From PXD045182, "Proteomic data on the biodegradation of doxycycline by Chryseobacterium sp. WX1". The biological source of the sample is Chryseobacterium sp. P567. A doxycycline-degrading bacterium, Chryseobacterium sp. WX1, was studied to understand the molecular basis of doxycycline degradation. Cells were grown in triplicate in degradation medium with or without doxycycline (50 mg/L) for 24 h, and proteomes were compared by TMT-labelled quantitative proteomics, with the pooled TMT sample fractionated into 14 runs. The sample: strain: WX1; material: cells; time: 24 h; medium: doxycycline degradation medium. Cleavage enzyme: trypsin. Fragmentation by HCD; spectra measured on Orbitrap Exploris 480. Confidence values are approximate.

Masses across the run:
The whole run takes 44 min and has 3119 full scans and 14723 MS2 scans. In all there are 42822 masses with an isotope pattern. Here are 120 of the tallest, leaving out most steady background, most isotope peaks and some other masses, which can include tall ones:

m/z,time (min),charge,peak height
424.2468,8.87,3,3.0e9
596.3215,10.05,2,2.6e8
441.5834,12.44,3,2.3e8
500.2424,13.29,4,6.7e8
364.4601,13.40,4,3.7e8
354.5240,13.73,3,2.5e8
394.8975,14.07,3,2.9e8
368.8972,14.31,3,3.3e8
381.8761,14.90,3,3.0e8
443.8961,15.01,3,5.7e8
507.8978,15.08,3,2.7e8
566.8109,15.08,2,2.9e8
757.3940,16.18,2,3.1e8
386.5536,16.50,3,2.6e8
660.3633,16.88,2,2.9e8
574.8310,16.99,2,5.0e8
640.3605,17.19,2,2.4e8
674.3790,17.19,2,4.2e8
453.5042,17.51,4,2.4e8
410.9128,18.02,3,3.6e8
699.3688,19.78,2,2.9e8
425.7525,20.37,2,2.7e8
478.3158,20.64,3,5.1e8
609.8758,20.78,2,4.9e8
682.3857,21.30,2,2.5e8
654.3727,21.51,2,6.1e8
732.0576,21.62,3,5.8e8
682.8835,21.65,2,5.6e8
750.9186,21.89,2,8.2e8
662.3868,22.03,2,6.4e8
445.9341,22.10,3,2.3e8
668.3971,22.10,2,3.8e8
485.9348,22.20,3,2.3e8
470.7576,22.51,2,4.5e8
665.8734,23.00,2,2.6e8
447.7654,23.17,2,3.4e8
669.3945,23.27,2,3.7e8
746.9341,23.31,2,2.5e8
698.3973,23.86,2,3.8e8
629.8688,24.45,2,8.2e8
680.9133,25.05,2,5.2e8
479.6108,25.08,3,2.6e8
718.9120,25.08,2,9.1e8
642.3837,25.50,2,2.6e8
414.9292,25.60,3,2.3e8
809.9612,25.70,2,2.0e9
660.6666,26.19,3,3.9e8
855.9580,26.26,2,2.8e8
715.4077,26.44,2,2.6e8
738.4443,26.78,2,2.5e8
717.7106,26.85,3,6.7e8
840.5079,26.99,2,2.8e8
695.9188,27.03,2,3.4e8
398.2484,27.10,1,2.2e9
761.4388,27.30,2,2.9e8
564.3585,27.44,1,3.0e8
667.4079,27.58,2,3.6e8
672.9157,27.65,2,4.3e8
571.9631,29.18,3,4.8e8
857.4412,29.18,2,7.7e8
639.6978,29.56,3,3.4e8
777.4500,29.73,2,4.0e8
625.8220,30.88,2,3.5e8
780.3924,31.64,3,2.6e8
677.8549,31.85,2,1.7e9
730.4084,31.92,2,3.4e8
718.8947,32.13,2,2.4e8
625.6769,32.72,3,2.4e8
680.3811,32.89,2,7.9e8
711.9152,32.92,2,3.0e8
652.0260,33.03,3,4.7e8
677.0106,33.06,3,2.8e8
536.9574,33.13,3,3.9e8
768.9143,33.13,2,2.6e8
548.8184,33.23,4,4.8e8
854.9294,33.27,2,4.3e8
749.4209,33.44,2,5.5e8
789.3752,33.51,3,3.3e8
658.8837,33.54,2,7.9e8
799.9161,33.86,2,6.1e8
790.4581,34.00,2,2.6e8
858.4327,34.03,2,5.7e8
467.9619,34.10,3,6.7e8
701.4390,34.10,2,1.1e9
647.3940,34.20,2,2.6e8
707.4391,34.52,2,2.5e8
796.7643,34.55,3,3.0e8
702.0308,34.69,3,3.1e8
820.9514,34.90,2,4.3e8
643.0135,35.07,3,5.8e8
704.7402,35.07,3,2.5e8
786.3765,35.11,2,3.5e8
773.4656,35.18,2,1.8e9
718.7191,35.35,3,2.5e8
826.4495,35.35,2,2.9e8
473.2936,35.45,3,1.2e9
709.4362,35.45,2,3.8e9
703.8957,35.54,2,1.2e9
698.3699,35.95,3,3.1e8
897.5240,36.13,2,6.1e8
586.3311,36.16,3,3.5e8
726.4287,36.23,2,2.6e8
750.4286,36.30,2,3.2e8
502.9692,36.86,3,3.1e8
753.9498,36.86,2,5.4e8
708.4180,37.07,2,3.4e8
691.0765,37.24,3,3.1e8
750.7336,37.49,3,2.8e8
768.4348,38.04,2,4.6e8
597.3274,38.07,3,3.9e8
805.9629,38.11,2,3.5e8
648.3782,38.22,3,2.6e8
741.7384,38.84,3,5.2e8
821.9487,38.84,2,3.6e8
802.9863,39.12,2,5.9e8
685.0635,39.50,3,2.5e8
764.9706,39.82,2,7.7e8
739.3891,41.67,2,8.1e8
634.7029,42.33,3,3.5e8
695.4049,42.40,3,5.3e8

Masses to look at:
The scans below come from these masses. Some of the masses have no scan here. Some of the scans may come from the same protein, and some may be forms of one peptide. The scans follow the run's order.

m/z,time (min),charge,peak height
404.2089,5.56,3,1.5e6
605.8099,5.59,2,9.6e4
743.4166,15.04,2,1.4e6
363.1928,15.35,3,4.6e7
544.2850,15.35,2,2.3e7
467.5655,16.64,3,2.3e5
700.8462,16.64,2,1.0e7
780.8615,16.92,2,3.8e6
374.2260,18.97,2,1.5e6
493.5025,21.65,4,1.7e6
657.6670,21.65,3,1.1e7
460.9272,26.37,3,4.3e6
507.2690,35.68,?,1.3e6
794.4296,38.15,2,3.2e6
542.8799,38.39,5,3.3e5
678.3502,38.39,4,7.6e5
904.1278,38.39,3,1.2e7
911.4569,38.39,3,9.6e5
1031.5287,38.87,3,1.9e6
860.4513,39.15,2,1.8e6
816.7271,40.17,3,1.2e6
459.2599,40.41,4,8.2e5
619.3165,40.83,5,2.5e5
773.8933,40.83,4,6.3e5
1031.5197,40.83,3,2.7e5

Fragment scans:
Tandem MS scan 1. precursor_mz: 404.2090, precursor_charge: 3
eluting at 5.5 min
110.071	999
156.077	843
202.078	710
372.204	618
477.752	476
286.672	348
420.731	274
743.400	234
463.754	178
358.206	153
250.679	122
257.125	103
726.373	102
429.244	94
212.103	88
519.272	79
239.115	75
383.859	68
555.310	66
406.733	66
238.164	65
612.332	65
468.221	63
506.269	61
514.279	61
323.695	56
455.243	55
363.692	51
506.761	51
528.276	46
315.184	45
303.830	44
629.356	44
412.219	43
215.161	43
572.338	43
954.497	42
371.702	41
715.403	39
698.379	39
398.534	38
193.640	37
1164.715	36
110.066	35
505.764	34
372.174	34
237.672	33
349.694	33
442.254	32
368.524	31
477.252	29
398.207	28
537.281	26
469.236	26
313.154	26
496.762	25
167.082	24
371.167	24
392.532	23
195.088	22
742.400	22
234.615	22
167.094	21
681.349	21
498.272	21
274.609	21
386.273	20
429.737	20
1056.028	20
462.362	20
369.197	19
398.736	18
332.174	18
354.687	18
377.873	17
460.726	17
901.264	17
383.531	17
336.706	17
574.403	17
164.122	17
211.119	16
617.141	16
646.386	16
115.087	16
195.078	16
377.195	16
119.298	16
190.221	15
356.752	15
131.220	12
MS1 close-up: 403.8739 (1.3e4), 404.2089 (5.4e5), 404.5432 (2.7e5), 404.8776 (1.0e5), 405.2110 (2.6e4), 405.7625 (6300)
Leading candidate: (+229.16)-RADGNPNTH
Estimated confidence: 99%
Alternative assignments: none
Source protein: Aconitate hydratase A (AOB46_09485, A0A0N0ZYA3, Chryseobacterium indologenes)
Marked peaks:
immonium H 110.071
y1 156.077
b1 2+ 193.640
int(NP) 212.103
y4 2+ 234.615
y2-H2O 239.115
y2 257.125
b3 2+ 286.672
int(PNT) 313.154
b4 2+ 315.184
b5-NH3 2+ 363.692
y3 371.167
b5 2+ 372.204
b1 386.273
parent-H2O 3+ 398.207
parent-NH3 3+ 398.534
b6-NH3 2+ 412.219
b6 2+ 420.731
y4 468.221
b7-NH3 2+ 469.236
b7 2+ 477.752
b8-H2O 2+ 519.272
b8 2+ 528.276
b3-NH3 555.310
b3 572.338
b4-NH3 612.332
b4 629.356
a5 715.403
b5-NH3 726.373
b5 743.400
b7 954.497

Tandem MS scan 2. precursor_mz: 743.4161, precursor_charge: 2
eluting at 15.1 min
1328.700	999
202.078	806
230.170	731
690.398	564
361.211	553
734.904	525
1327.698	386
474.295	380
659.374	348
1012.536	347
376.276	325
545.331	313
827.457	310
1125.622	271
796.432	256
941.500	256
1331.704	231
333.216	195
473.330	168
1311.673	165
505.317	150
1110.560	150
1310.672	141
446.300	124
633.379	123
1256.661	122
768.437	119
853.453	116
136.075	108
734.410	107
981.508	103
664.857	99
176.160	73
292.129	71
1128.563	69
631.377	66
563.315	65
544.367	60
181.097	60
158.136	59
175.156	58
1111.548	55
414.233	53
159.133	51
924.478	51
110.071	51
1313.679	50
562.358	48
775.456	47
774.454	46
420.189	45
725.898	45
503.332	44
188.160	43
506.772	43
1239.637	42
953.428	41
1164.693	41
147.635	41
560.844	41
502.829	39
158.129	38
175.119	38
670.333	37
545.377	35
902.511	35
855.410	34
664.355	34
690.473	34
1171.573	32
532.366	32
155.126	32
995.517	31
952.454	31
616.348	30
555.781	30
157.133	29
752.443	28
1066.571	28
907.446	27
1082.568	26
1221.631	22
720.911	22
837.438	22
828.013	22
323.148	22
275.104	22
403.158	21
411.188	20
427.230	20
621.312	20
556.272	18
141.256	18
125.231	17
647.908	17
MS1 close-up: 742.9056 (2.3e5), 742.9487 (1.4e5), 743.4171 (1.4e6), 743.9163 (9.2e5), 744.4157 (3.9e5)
Leading candidate: (+229.16)-MIANHGQEK(+229.16)
Estimated confidence: 99%
Alternative assignments: none
Source protein: DegT/DnrJ/EryC1/StrS family aminotransferase (EG352_10405, A0AAD0Z060, Chryseobacterium indologenes)
Marked peaks:
immonium H 110.071
whole tag 230.170
int(ANH) 323.148
a1 333.216
b1 361.211
y1 376.276
y5 2+ 414.233
b6 2+ 427.230
a2 446.300
b2 474.295
y2 505.317
y7 2+ 506.772
b3 545.331
b8 2+ 555.781
y8 2+ 563.315
y3-NH3 616.348
a4 631.377
y3 633.379
b4 659.374
y4 690.398
parent-H2O 2+ 734.410
parent-NH3 2+ 734.904
a5 768.437
b5 796.432
y5 827.457
b6 853.453
y6-NH3 924.478
y6 941.500
b7 981.508
y7-NH3 995.517
y7 1012.536
b8 1110.560
y8 1125.622

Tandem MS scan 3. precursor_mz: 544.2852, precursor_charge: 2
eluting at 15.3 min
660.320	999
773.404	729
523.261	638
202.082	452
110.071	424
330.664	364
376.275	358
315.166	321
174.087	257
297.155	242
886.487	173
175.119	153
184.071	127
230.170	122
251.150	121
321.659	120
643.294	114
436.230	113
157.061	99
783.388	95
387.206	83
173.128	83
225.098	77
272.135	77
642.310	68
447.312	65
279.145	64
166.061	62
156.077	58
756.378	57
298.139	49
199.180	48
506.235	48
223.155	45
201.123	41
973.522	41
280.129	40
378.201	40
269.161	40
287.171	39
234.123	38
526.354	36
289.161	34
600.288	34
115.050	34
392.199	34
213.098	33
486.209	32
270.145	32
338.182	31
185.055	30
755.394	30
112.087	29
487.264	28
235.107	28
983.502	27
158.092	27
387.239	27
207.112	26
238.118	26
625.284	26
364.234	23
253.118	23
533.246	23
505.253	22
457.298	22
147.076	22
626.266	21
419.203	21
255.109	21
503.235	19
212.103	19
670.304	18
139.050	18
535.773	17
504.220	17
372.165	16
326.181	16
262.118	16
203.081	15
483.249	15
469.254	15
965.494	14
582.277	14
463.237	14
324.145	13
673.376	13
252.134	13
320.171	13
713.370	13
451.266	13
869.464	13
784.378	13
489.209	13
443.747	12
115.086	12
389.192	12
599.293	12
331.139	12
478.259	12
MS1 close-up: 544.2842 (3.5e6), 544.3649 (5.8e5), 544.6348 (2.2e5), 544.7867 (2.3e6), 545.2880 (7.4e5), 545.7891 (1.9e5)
Leading candidate: NSIIHSFNR
Estimated confidence: 99%
Alternative assignments: none
Source protein: Aconitate hydratase A (AOB46_09485, A0A0N0ZYA3, Chryseobacterium indologenes)
Marked peaks:
immonium H 110.071
immonium R-NH3 112.087
y1-NH3 158.092
int(SI-CO) 173.128
a2 174.087
y1 175.119
b2-H2O 184.071
b2-NH3 185.055
int(SI) 201.123
b2 202.082
int(SF-CO) 207.112
int(IH-CO) 223.155
int(HS) 225.098
int(FN-CO) 234.123
int(SF) 235.107
int(IH) 251.150
int(FN) 262.118
y2-NH3 272.135
a3 287.171
y2 289.161
b3-H2O 297.155
b3-NH3 298.139
b3 315.166
int(IHS-H2O) 320.171
y5-H2O 2+ 321.659
y5 2+ 330.664
int(IHS) 338.182
int(IIH) 364.234
int(HSF) 372.165
y6-H2O 2+ 378.201
y6 2+ 387.206
y3-NH3 419.203
y3 436.230
y7 2+ 443.747
int(SIIH) 451.266
y8-H2O 2+ 478.259
int(HSFN) 486.209
y8 2+ 487.264
y4-H2O 505.253
y4-NH3 506.235
y4 523.261
parent-NH3 2+ 535.773
y5-H2O 642.310
y5-NH3 643.294
y5 660.320
y6-H2O 755.394
y6-NH3 756.378
y6 773.404
y7-NH3 869.464
y7 886.487
y8 973.522

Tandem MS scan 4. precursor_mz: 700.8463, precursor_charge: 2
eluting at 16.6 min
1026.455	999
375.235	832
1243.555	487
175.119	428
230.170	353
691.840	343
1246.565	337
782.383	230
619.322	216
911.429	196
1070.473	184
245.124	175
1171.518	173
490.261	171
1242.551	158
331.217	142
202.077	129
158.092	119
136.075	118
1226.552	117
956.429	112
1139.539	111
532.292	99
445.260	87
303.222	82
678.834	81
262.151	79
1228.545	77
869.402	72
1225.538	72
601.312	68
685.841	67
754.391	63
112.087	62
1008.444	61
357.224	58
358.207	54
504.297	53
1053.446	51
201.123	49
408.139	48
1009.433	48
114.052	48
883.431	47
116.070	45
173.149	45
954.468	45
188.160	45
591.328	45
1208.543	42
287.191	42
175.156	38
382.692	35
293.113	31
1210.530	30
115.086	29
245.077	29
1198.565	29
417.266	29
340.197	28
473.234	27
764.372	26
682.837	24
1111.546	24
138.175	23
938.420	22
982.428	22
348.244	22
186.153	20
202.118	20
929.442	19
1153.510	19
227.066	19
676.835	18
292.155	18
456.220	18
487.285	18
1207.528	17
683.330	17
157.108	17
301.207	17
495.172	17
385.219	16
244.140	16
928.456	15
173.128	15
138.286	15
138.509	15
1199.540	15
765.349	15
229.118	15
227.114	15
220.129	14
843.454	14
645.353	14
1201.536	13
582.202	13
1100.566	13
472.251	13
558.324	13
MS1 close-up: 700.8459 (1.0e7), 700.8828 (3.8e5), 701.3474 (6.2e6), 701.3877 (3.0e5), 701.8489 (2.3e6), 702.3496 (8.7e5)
Leading candidate: (+229.16)-TNSSYEDLSR
Estimated confidence: 99%
Alternative assignments: none
Source protein: Aconitate hydratase A (AOB46_09485, A0A0N0ZYA3, Chryseobacterium indologenes)
Marked peaks:
immonium R-NH3 112.087
immonium Y 136.075
y1-H2O 157.108
y1-NH3 158.092
int(LS-CO) 173.128
y1 175.119
int(LS) 201.123
int(ED-H2O) 227.066
int(DL) 229.118
whole tag 230.170
y2-H2O 244.140
int(ED) 245.077
y2-NH3 245.124
y2 262.151
int(YE) 293.113
a1 303.222
b1 331.217
y3-H2O 357.224
y3-NH3 358.207
y3 375.235
int(YED) 408.139
a2 417.266
b2 445.260
y4-H2O 472.251
y4-NH3 473.234
y4 490.261
int(SYED) 495.172
a3 504.297
b3 532.292
a4 591.328
b4-H2O 601.312
b4 619.322
parent-H2O 2+ 691.840
a5 754.391
b5-H2O 764.372
b5 782.383
y7 869.402
a6 883.431
b6 911.429
y8-H2O 938.420
y8 956.429
b7-H2O 1008.444
b7-NH3 1009.433
b7 1026.455
y9-NH3 1053.446
y9 1070.473
a8 1111.546
b8 1139.539

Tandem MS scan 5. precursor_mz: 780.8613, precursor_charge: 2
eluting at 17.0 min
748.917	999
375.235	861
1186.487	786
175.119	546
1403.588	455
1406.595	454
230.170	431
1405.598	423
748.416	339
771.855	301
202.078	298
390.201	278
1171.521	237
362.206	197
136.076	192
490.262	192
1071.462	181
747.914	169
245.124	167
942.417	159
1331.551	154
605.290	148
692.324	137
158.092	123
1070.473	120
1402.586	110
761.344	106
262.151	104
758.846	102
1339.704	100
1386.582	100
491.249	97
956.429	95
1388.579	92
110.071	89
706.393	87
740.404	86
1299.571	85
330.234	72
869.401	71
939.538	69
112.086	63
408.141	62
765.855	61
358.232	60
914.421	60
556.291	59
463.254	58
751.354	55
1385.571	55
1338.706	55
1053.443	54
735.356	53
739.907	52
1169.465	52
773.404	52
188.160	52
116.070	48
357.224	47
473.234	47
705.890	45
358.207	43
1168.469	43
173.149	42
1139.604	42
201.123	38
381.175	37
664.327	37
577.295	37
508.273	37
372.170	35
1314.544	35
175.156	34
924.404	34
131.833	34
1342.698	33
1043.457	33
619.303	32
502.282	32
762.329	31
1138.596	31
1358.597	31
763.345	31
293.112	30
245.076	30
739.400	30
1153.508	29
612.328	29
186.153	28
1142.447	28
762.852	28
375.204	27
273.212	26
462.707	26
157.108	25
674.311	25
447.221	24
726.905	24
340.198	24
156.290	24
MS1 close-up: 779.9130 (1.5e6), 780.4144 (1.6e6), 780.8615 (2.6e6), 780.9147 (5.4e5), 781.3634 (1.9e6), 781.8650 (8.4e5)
Relative to scan 4, this peptide measures about 160.03 Da heavier. The peaks in common include that scan's y1, y2, y3, y4, y7, y8 and y9. Moved by the same mass: scan 4's b1 to 491.249 (b2 here), b2 to 605.290 (b3 here), b3 to 692.324 (b4 here), b5 to 942.417 (b6 here), b6 to 1071.462 (b7 here).
Leading candidate: (+229.16)-C(+57.02)TNSSYEDLSR
Estimated confidence: 99%
Alternative assignments: none
Source protein: Aconitate hydratase A (AOB46_09485, A0A0N0ZYA3, Chryseobacterium indologenes)
Marked peaks:
immonium R-NH3 112.086
immonium Y 136.076
y1-H2O 157.108
y1-NH3 158.092
y1 175.119
int(LS) 201.123
whole tag 230.170
int(ED) 245.076
y2-NH3 245.124
y2 262.151
int(YE) 293.112
y3-H2O 357.224
y3-NH3 358.207
a1 362.206
y3 375.235
b1 390.201
int(YED) 408.141
a2 463.254
b2-H2O 473.234
y4 490.262
b2 491.249
a3 577.295
b3 605.290
y5 619.303
a4 664.327
b4-H2O 674.311
b4 692.324
b5-H2O 761.344
b5-NH3 762.329
parent-H2O 2+ 771.855
y7 869.401
a6 914.421
b6-H2O 924.404
b6 942.417
y8 956.429
b7-H2O 1053.443
y9 1070.473
b7 1071.462
y10-H2O 1153.508
b8-H2O 1168.469
b8-NH3 1169.465
y10 1171.521
b8 1186.487
b9 1299.571

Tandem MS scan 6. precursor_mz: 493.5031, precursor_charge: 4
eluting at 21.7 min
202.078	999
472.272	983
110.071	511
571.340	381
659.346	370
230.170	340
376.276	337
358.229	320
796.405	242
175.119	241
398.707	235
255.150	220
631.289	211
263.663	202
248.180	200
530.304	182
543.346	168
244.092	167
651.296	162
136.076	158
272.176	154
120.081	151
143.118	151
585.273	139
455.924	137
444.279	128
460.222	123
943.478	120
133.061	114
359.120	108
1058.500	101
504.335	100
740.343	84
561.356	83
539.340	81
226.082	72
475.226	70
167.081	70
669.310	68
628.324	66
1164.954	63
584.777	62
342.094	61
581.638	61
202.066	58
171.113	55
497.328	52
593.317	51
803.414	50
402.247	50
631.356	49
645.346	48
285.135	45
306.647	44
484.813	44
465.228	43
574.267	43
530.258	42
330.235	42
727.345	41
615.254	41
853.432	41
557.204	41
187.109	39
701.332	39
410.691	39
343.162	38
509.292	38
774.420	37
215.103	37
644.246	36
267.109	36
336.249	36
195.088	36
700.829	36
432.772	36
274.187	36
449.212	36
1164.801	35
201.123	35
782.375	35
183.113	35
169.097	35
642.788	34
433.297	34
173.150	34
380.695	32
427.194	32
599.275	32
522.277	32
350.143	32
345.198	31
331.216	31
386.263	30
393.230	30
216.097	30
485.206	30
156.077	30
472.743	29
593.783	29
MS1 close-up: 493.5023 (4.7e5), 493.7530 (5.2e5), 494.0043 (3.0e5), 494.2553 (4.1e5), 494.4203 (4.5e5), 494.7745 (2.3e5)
Leading candidate: (+229.16)-QNVVDQDFHEQNIR
Estimated confidence: 99%
Alternative assignments: none
Source protein: 3-dehydroquinate synthase (aroB, A0A411DMP8, Chryseobacterium indologenes)
Marked peaks:
immonium H 110.071
immonium F 120.081
y1 175.119
int(VD-CO) 187.109
int(VD) 215.103
int(DQ-CO) 216.097
whole tag 230.170
int(DQ) 244.092
int(HE) 267.109
int(FH) 285.135
a1 330.235
int(VDQ) 343.162
b1 358.229
int(DQD) 359.120
y6 2+ 398.707
y3 402.247
a2 444.279
b2 472.272
y4 530.304
a3 543.346
b3 571.340
y9-H2O 2+ 584.777
y9-NH3 2+ 585.273
y9 2+ 593.783
y10-NH3 2+ 642.788
y10 2+ 651.296
y5 659.346
y11 2+ 700.829
y11 2+ 13C 701.332
y6 796.405
y7 943.478
y8 1058.500

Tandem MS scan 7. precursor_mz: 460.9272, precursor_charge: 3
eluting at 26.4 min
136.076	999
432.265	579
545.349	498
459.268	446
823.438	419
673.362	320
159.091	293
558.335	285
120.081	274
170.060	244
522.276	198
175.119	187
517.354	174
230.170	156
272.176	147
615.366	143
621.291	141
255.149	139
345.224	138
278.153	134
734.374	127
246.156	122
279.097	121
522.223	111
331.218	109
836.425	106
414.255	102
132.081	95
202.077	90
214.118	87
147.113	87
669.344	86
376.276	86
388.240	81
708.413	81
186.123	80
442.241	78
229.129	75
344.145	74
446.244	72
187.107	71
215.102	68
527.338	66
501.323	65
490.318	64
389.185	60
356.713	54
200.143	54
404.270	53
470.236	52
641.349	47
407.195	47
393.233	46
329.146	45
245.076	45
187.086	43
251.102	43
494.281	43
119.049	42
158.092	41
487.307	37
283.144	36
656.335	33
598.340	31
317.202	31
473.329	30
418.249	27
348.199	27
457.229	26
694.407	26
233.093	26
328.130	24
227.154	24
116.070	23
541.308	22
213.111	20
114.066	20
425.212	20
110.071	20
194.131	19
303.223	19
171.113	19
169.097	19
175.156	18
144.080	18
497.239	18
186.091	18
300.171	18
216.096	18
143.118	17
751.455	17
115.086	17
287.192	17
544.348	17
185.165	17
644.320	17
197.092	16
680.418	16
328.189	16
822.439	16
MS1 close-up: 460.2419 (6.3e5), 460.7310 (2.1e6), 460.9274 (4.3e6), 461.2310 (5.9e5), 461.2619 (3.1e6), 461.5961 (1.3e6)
Leading candidate: (+229.16)-TTIYDVNVAR
Estimated confidence: 99%
Alternative assignments: none
Source protein: TolC family protein (EU348_18935, A0A411DS24, Chryseobacterium indologenes)
Marked peaks:
immonium Y 136.076
int(VA-CO) 143.118
y1-NH3 158.092
int(VA) 171.113
y1 175.119
int(VN-CO) 186.123
int(DV-CO) 187.107
int(VN) 214.118
int(DV) 215.102
y2-NH3 229.129
whole tag 230.170
y2 246.156
int(YD-CO) 251.102
int(YD) 279.097
a1 303.223
int(DVN) 329.146
b1 331.218
y3 345.224
a2 404.270
b2-H2O 414.255
b2 432.265
y4-NH3 442.241
y4 459.268
a3 517.354
b3-H2O 527.338
y5-NH3 541.308
b3 545.349
y5 558.335
y6-NH3 656.335
y6 673.362
a4 680.418
b4 708.413
b5 823.438
y7 836.425

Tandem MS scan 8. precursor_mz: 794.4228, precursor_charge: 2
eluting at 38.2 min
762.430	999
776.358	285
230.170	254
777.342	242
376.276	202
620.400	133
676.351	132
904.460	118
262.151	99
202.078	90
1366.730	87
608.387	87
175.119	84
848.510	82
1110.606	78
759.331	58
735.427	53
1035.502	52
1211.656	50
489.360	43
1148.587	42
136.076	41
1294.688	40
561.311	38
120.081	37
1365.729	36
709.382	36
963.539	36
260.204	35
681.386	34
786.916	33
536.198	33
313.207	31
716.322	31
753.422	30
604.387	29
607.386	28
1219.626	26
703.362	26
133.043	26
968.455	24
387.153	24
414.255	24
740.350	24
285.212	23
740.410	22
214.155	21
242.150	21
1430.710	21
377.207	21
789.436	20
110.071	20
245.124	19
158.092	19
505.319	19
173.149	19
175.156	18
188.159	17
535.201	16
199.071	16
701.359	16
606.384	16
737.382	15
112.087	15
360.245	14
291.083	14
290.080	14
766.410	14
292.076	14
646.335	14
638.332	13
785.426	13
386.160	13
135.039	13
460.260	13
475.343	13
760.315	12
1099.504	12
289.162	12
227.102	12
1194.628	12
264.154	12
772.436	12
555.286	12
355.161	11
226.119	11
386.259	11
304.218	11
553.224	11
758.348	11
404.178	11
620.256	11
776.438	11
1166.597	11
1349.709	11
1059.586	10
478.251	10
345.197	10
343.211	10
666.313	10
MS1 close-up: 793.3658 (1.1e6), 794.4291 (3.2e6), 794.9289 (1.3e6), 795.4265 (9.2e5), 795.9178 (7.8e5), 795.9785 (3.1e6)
Leading candidate: (+229.16)-M(+15.99)TFDIDMIK(+229.16)
Estimated confidence: 90%
Alternative assignments: none
Source protein: Aconitate hydratase A (AOB46_09485, A0A0N0ZYA3, Chryseobacterium indologenes)
Marked peaks:
immonium F 120.081
whole tag 230.170
y1 376.276
b1 377.207
b2-CH4SO 414.255
b2 478.251
y2 489.360
y3 620.400
b4-CH4SO 676.351
y4 735.427
b4 740.350
parent-CH4SO 2+ 762.430
parent-H2O 2+ 785.426
b5-CH4SO 789.436
y5 848.510
b6-CH4SO 904.460
y6 963.539
b6 968.455
b7-CH4SO 1035.502
b7 1099.504
y7 1110.606
b8-CH4SO 1148.587
y8-NH3 1194.628
y8 1211.656

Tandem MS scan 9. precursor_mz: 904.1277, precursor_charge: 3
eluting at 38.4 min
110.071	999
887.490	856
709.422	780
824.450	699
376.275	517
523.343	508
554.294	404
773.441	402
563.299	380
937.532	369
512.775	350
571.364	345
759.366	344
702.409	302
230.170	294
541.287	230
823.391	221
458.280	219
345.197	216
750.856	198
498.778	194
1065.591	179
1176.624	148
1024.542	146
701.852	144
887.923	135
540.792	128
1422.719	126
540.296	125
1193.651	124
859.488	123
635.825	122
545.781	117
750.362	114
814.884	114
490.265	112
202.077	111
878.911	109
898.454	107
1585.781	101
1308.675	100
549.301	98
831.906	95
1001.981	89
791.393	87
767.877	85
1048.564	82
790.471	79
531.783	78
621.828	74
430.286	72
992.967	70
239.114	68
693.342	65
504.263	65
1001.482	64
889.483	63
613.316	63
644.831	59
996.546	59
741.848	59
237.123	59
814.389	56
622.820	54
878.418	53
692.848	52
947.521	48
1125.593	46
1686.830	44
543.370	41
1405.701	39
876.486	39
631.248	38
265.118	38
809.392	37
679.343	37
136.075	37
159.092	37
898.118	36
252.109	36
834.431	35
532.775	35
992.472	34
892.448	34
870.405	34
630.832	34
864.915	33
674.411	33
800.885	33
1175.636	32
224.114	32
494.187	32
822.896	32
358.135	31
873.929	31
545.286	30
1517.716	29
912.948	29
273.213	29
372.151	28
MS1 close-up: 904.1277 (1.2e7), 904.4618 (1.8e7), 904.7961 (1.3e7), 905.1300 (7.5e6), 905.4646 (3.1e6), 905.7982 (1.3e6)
Leading candidate: (+229.16)-DIIMANHTYNDQQIDWFK(+229.16)
Estimated confidence: 99%
Alternative assignments: none
Source protein: Aconitate hydratase A (AOB46_09485, A0A0N0ZYA3, Chryseobacterium indologenes)
Marked peaks:
immonium H 110.071
immonium Y 136.075
immonium W 159.092
int(NH-CO) 224.114
whole tag 230.170
int(TY-CO) 237.123
int(HT) 239.114
int(NH) 252.109
int(TY) 265.118
b1 345.197
int(NDQ) 358.135
int(DQQ) 372.151
y1 376.275
a2 430.286
b2 458.280
int(TYND) 494.187
b7-NH3 2+ 504.263
b7 2+ 512.775
y2 523.343
a3 543.370
b8-H2O 2+ 554.294
b8 2+ 563.299
b3 571.364
b9-H2O 2+ 635.825
b9 2+ 644.831
a4 674.411
b10-H2O 2+ 692.848
b10-NH3 2+ 693.342
b10 2+ 701.852
b4 702.409
y3 709.422
b11-H2O 2+ 750.362
b11-NH3 2+ 750.856
b11 2+ 759.366
b5 773.441
b12-H2O 2+ 814.389
b12-NH3 2+ 814.884
b12 2+ 823.391
y4 824.450
a6 859.488
b13-H2O 2+ 878.418
b13-NH3 2+ 878.911
b6 887.490
parent-H2O 3+ 898.118
parent-NH3 3+ 898.454
y5 937.532
b15-H2O 2+ 992.472
b15-NH3 2+ 992.967
a7 996.546
b15 2+ 1001.482
b15 2+ 13C 1001.981
b7 1024.542
y6-NH3 1048.564
y6 1065.591
b8 1125.593
y7-H2O 1175.636
y7-NH3 1176.624
y7 1193.651
y8 1308.675
y9-NH3 1405.701
y9 1422.719
b11 1517.716
y10 1585.781
y11 1686.830

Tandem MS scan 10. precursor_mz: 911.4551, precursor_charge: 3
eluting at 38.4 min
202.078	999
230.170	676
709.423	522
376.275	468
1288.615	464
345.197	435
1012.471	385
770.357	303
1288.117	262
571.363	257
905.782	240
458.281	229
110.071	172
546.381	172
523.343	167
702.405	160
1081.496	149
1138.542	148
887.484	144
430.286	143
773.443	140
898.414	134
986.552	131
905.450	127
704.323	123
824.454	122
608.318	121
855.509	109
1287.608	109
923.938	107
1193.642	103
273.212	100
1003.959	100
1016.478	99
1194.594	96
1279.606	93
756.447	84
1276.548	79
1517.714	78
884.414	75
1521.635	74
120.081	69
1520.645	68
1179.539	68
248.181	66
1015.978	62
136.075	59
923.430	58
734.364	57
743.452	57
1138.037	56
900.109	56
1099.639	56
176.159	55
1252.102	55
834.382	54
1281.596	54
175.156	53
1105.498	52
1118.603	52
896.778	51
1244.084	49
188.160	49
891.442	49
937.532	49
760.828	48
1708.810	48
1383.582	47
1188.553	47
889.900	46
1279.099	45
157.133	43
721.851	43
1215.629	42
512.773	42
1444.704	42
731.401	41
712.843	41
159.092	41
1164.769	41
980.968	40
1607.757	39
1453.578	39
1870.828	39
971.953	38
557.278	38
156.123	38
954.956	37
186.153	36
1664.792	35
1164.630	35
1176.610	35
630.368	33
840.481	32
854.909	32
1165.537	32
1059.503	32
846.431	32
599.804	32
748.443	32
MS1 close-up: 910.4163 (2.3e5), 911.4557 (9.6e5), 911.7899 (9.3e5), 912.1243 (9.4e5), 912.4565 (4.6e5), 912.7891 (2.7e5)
Compared with scan 9, the neutral mass is about 21.98 Da heavier. Recurring here: scan 9's b6, b7 2+, y1, y2, y3, y4, y5 and y7. Shifted by that mass, divided by the ion's charge: that scan's b11 2+ to 770.357, b12 2+ to 834.382, b15 2+ to 1012.471, y9 to 1444.704, y10 to 1607.757.
Leading candidate: (+229.16)-DIIMANHTYNDQQIDWFK(+229.16), carrying a sodium ion in place of a proton (+21.982 Da) at an undetermined site
Estimated confidence: 90%
Alternative assignments: none
Source protein: Aconitate hydratase A (AOB46_09485, A0A0N0ZYA3, Chryseobacterium indologenes)
Marked peaks:
immonium H 110.071
immonium F 120.081
immonium Y 136.075
immonium W 159.092
whole tag 230.170
b1 345.197
y1 376.275
a2 430.286
b2 458.281
b7 2+ 512.773
y2 523.343
b3 571.363
b4 702.405
y3 709.423
b11 2+ 770.357
b5 773.443
y4 824.454
b12 2+ 834.382
y11 2+ 854.909
b6 887.484
b13-NH3 2+ 889.900
b13 2+ 898.414
parent-H2O 3+ 905.450
parent-NH3 3+ 905.782
y12 2+ 923.430
y12 2+ 13C 923.938
y5 937.532
b14 2+ 954.956
y13-NH3 2+ 971.953
b15-NH3 2+ 1003.959
b15 2+ 1012.471
y14 2+ 1015.978
y14 2+ 13C 1016.478
y15 2+ 1081.496
b16 2+ 1105.498
y16 2+ 1138.037
y16 2+ 13C 1138.542
y7-NH3 1176.610
y7 1193.642
y17 2+ 1194.594
y9 1444.704
y10 1607.757
y11 1708.810

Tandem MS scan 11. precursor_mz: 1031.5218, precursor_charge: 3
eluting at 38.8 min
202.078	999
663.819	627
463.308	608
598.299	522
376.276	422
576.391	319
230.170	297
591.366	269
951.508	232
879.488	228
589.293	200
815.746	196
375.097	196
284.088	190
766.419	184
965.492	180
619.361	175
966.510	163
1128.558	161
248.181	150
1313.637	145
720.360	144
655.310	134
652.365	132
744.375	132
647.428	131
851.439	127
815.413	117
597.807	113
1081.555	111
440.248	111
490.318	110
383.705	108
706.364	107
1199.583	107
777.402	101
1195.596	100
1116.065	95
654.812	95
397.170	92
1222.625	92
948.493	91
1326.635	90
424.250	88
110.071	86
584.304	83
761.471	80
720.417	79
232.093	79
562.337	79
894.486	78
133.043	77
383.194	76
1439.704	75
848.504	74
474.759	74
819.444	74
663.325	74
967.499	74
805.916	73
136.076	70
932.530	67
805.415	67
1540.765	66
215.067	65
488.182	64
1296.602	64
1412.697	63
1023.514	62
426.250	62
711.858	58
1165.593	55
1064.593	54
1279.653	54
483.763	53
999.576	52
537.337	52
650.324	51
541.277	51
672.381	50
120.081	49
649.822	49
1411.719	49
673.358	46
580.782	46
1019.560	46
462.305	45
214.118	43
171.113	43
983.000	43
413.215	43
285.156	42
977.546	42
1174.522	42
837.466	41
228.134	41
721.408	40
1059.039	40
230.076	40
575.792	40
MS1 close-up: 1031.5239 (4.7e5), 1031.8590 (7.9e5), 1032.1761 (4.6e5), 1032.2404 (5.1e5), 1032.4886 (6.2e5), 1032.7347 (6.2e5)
Leading candidate: (+229.16)-GHLDNISN(+0.98)NMLIGAVNAYNMETNK(+229.16)
Estimated confidence: 95%
Alternative assignments: none
Source protein: Aconitate hydratase A (AOB46_09485, A0A0N0ZYA3, Chryseobacterium indologenes)
Marked peaks:
immonium H 110.071
immonium Y 136.076
int(IG) 171.113
int(VN) 214.118
int(NI) 228.134
int(DN) 230.076
whole tag 230.170
int(AVN) 285.156
y1 376.276
b5 2+ 383.705
b2 424.250
b6 2+ 440.248
b7-H2O 2+ 474.759
b7 2+ 483.763
y2 490.318
b3 537.337
b8 2+ 541.277
b9-H2O 2+ 589.293
y3 591.366
b9 2+ 598.299
b4 652.365
b10-H2O 2+ 654.812
b10-NH3 2+ 655.310
b10 2+ 663.819
b11 2+ 720.360
y4 720.417
b13 2+ 805.415
b13 2+ 13C 805.916
y5 851.439
b6 879.488
y6 965.492
b7 966.510
b17 2+ 983.000
b8 1081.555
y7 1128.558
b9 1195.596
y8 1199.583
y9-NH3 1296.602
y9 1313.637
b10 1326.635
a11 1411.719
y10 1412.697
b11 1439.704
y12 1540.765

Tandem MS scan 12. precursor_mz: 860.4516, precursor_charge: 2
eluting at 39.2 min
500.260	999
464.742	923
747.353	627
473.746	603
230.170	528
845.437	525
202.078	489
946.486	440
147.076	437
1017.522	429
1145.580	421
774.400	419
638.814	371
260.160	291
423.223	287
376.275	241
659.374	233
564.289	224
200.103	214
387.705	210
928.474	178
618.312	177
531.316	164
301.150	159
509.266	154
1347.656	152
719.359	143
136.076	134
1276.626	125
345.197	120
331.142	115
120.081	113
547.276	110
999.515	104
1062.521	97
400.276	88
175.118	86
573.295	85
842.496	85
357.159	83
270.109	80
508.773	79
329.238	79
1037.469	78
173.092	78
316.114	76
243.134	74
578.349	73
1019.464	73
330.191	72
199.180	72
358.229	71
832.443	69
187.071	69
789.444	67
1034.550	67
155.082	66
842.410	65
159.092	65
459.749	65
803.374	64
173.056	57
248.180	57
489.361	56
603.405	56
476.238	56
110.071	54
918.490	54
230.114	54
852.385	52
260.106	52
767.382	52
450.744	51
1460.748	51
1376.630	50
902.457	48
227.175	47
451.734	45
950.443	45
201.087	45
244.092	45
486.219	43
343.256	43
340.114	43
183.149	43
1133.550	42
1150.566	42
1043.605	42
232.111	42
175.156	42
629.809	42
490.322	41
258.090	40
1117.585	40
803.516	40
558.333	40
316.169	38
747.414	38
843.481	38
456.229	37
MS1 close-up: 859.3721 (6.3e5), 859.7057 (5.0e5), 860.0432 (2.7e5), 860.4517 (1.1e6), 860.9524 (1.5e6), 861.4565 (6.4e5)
Leading candidate: (+229.16)-VAMQDATAQMALLQ
Estimated confidence: 99%
Alternative assignments: none
Source protein: Aconitate hydratase A (AOB46_09485, A0A0N0ZYA3, Chryseobacterium indologenes)
Marked peaks:
y1 147.076
whole tag 230.170
y2-NH3 243.134
y2 260.160
int(TAQ) 301.150
int(MAL) 316.169
b1 329.238
int(AMQ) 331.142
b2 400.276
b3 531.316
b4 659.374
b5 774.400
b6 845.437
a7 918.490
b7-H2O 928.474
b7 946.486
b8-H2O 999.515
b8 1017.522
a9 1117.585
b9 1145.580
b10 1276.626
b11 1347.656
b12 1460.748

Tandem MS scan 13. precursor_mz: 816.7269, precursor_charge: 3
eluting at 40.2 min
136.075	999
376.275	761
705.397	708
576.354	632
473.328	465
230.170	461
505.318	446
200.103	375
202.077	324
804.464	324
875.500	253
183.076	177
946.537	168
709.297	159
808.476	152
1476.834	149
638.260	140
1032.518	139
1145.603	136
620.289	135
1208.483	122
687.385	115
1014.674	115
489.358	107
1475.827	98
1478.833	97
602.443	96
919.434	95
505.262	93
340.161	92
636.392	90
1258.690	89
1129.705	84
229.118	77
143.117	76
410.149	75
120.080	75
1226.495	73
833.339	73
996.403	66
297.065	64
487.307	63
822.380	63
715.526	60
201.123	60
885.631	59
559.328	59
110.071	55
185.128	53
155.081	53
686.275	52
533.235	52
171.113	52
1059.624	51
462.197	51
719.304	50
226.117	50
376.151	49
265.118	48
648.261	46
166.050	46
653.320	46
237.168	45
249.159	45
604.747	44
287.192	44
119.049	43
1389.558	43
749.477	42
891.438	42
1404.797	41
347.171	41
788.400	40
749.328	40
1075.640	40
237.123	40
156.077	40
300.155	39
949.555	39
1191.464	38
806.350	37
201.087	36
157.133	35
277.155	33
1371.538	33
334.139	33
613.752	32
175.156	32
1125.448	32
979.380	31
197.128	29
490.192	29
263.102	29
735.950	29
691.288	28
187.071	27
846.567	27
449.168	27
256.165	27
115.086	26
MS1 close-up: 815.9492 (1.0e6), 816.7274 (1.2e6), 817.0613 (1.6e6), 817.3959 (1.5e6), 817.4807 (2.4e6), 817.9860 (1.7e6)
Leading candidate: AQFDADANYETYLAAVEAEK(+229.16)
Estimated confidence: 99%
Alternative assignments: none
Source protein: TolC family protein (EU348_18935, A0A411DS24, Chryseobacterium indologenes)
Marked peaks:
immonium F 120.080
immonium Y 136.075
int(AV-CO) 143.117
int(LA-CO) 157.133
int(AV) 171.113
b2-NH3 183.076
int(LA) 185.128
int(DA) 187.071
b2 200.103
int(EA) 201.087
int(VE-CO) 201.123
int(VE) 229.118
whole tag 230.170
int(TY-CO) 237.123
int(YL-CO) 249.159
int(LAA) 256.165
int(FD) 263.102
int(TY) 265.118
int(YL) 277.155
int(AVE) 300.155
int(FDA) 334.139
b3 347.171
y1 376.275
int(FDAD) 449.168
b4 462.197
y2-H2O 487.307
y2 505.318
b5 533.235
y3-NH3 559.328
y3 576.354
b6 648.261
y4-H2O 687.385
y4 705.397
b7 719.304
y5 804.464
b8 833.339
y6 875.500
y7 946.537
b9-NH3 979.380
b9 996.403
y8 1059.624
b10 1125.448
b11-H2O 1208.483
b11 1226.495
b12-H2O 1371.538
b12 1389.558

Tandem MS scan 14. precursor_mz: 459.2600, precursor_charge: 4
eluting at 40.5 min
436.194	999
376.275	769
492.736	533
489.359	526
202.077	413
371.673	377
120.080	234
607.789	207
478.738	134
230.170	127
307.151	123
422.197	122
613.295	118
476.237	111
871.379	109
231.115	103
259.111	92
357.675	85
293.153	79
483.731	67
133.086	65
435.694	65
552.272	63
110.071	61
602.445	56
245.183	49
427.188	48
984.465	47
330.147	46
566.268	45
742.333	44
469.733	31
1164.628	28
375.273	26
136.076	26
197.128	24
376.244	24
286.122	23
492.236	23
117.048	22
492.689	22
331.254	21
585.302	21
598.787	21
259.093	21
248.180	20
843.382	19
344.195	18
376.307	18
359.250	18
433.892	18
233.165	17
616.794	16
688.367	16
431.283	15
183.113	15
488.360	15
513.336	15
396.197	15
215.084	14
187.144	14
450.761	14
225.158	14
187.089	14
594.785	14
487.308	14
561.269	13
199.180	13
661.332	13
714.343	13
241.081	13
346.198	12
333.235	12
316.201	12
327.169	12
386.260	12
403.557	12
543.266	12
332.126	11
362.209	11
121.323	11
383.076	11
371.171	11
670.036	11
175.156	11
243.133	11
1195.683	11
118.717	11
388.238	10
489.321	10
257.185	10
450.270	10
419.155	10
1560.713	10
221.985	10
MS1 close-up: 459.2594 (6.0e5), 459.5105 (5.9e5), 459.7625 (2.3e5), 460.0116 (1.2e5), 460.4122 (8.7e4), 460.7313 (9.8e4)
Leading candidate: (+229.16)-MN(+0.98)HEELFTLLK(+229.16)
Estimated confidence: 95%
Alternative assignments: none
Source protein: Acyl carrier protein (EG352_08185, A0A1Z3W2D6, Chryseobacterium indologenes)
Marked peaks:
immonium H 110.071
immonium F 120.080
whole tag 230.170
int(EE-H2O) 241.081
int(EL) 243.133
y2 2+ 245.183
int(EE) 259.093
b3 2+ 307.151
int(LFT-H2O) 344.195
y1-NH3 359.250
int(LFT) 362.209
b4 2+ 371.673
y1 376.275
b5-H2O 2+ 427.188
b5 2+ 436.194
b2 476.237
b6-H2O 2+ 483.731
y2 489.359
b6 2+ 492.736
b7 2+ 566.268
a3 585.302
y3 602.445
b8-H2O 2+ 607.789
b3 613.295
b8 2+ 616.794
a4 714.343
b4 742.333
a5 843.382
b5 871.379
b6 984.465

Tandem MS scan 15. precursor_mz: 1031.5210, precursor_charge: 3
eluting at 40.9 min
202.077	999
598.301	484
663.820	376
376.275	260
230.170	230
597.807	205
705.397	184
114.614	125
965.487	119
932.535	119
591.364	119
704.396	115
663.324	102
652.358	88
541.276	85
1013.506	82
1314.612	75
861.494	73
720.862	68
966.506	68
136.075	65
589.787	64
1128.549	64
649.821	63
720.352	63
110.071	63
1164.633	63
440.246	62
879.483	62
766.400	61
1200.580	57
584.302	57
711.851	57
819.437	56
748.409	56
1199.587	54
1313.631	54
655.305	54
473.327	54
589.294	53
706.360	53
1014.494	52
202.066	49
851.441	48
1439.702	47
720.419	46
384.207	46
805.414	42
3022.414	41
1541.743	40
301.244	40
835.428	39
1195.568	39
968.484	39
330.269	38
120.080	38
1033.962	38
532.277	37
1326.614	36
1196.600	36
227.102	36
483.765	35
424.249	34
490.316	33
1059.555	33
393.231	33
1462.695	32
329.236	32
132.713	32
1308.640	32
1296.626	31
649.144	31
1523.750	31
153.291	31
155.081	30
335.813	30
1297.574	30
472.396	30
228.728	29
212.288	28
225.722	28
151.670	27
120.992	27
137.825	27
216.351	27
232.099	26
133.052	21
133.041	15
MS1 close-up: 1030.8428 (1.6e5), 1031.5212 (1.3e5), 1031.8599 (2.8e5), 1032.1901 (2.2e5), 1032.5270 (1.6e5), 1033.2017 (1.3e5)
The same precursor as scan 11, but 2 min later. The peaks in common include that scan's y1, y2, y3, y5, y6, y7, y8 and y9.
Leading candidate: (+229.16)-GHLDNISN(+0.98)NMLIGAVNAYNMETNK(+229.16)
Estimated confidence: 85%
Alternative assignments: (+229.16)-GHLDNISNN(+0.98)MLIGAVNAYNMETNK(+229.16), 15%
The doubt is over which residue is modified.
Source protein: Aconitate hydratase A (AOB46_09485, A0A0N0ZYA3, Chryseobacterium indologenes)
Marked peaks, assuming the first:
immonium H 110.071
immonium Y 136.075
whole tag 230.170
y1 376.275
b2 424.249
b6 2+ 440.246
b7 2+ 483.765
y2 490.316
b8-H2O 2+ 532.277
b8 2+ 541.276
b9-H2O 2+ 589.294
b9-NH3 2+ 589.787
y3 591.364
b9 2+ 598.301
b4 652.358
b10-NH3 2+ 655.305
b10 2+ 663.820
b11-NH3 2+ 711.851
b11 2+ 720.352
b5 766.400
b13 2+ 805.414
y5 851.441
b6 879.483
y6 965.487
b7 966.506
y7 1128.549
b9 1195.568
y8 1199.587
y9 1313.631
b10 1326.614
b11 1439.702
y12-NH3 1523.750

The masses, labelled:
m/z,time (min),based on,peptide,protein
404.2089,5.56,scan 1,(+229.16)-RADGNPNTH,Aconitate hydratase A (A0A0N0ZYA3)
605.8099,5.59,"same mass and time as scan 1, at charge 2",(+229.16)-RADGNPNTH,Aconitate hydratase A (A0A0N0ZYA3)
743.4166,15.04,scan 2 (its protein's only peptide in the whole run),(+229.16)-MIANHGQEK(+229.16),DegT/DnrJ/EryC1/StrS family aminotransferase (A0AAD0Z060) (rests on one peptide)
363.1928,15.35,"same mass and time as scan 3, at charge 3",NSIIHSFNR,Aconitate hydratase A (A0A0N0ZYA3)
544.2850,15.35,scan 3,NSIIHSFNR,Aconitate hydratase A (A0A0N0ZYA3)
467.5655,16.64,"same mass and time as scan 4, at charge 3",(+229.16)-TNSSYEDLSR,Aconitate hydratase A (A0A0N0ZYA3)
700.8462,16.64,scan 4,(+229.16)-TNSSYEDLSR,Aconitate hydratase A (A0A0N0ZYA3)
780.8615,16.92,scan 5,(+229.16)-C(+57.02)TNSSYEDLSR,Aconitate hydratase A (A0A0N0ZYA3)
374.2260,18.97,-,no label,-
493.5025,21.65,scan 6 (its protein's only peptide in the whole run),(+229.16)-QNVVDQDFHEQNIR,aroB (rests on one peptide)
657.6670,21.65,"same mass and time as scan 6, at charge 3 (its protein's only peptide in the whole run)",(+229.16)-QNVVDQDFHEQNIR,aroB (rests on one peptide)
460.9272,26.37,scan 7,(+229.16)-TTIYDVNVAR,TolC family protein (A0A411DS24)
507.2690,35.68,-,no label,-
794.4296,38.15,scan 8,(+229.16)-M(+15.99)TFDIDMIK(+229.16),Aconitate hydratase A (A0A0N0ZYA3)
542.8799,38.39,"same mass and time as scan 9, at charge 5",(+229.16)-DIIMANHTYNDQQIDWFK(+229.16),Aconitate hydratase A (A0A0N0ZYA3)
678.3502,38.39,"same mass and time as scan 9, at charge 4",(+229.16)-DIIMANHTYNDQQIDWFK(+229.16),Aconitate hydratase A (A0A0N0ZYA3)
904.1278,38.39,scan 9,(+229.16)-DIIMANHTYNDQQIDWFK(+229.16),Aconitate hydratase A (A0A0N0ZYA3)
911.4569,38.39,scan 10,"(+229.16)-DIIMANHTYNDQQIDWFK(+229.16) and a sodium ion in place of a proton (+21.982 Da), position not fixed by the fragments",Aconitate hydratase A (A0A0N0ZYA3)
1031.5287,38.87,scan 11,(+229.16)-GHLDNISN(+0.98)NMLIGAVNAYNMETNK(+229.16),Aconitate hydratase A (A0A0N0ZYA3)
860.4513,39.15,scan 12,(+229.16)-VAMQDATAQMALLQ,Aconitate hydratase A (A0A0N0ZYA3)
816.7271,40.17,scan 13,AQFDADANYETYLAAVEAEK(+229.16),TolC family protein (A0A411DS24)
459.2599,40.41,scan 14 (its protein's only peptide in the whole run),(+229.16)-MN(+0.98)HEELFTLLK(+229.16),Acyl carrier protein (A0A1Z3W2D6) (rests on one peptide)
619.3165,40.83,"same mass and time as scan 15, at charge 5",(+229.16)-GHLDNISN(+0.98)NMLIGAVNAYNMETNK(+229.16) (site uncertain),Aconitate hydratase A (A0A0N0ZYA3)
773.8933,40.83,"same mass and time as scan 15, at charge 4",(+229.16)-GHLDNISN(+0.98)NMLIGAVNAYNMETNK(+229.16) (site uncertain),Aconitate hydratase A (A0A0N0ZYA3)
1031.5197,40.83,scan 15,(+229.16)-GHLDNISN(+0.98)NMLIGAVNAYNMETNK(+229.16) (site uncertain),Aconitate hydratase A (A0A0N0ZYA3)

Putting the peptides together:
- Scans 1, 3, 4, 5, 8, 9, 10, 11, 12 and 15: 8 peptides of Aconitate hydratase A (AOB46_09485, A0A0N0ZYA3, Chryseobacterium indologenes). These scans cover residues 1-9, 64-77, 359-369, 441-449, 454-462, 583-606 and 725-742 of its 756 residues.
- Scans 7 and 13: 2 peptides of TolC family protein (EU348_18935, A0A411DS24, Chryseobacterium indologenes). These scans cover residues 360-379 and 397-406 of its 440 residues.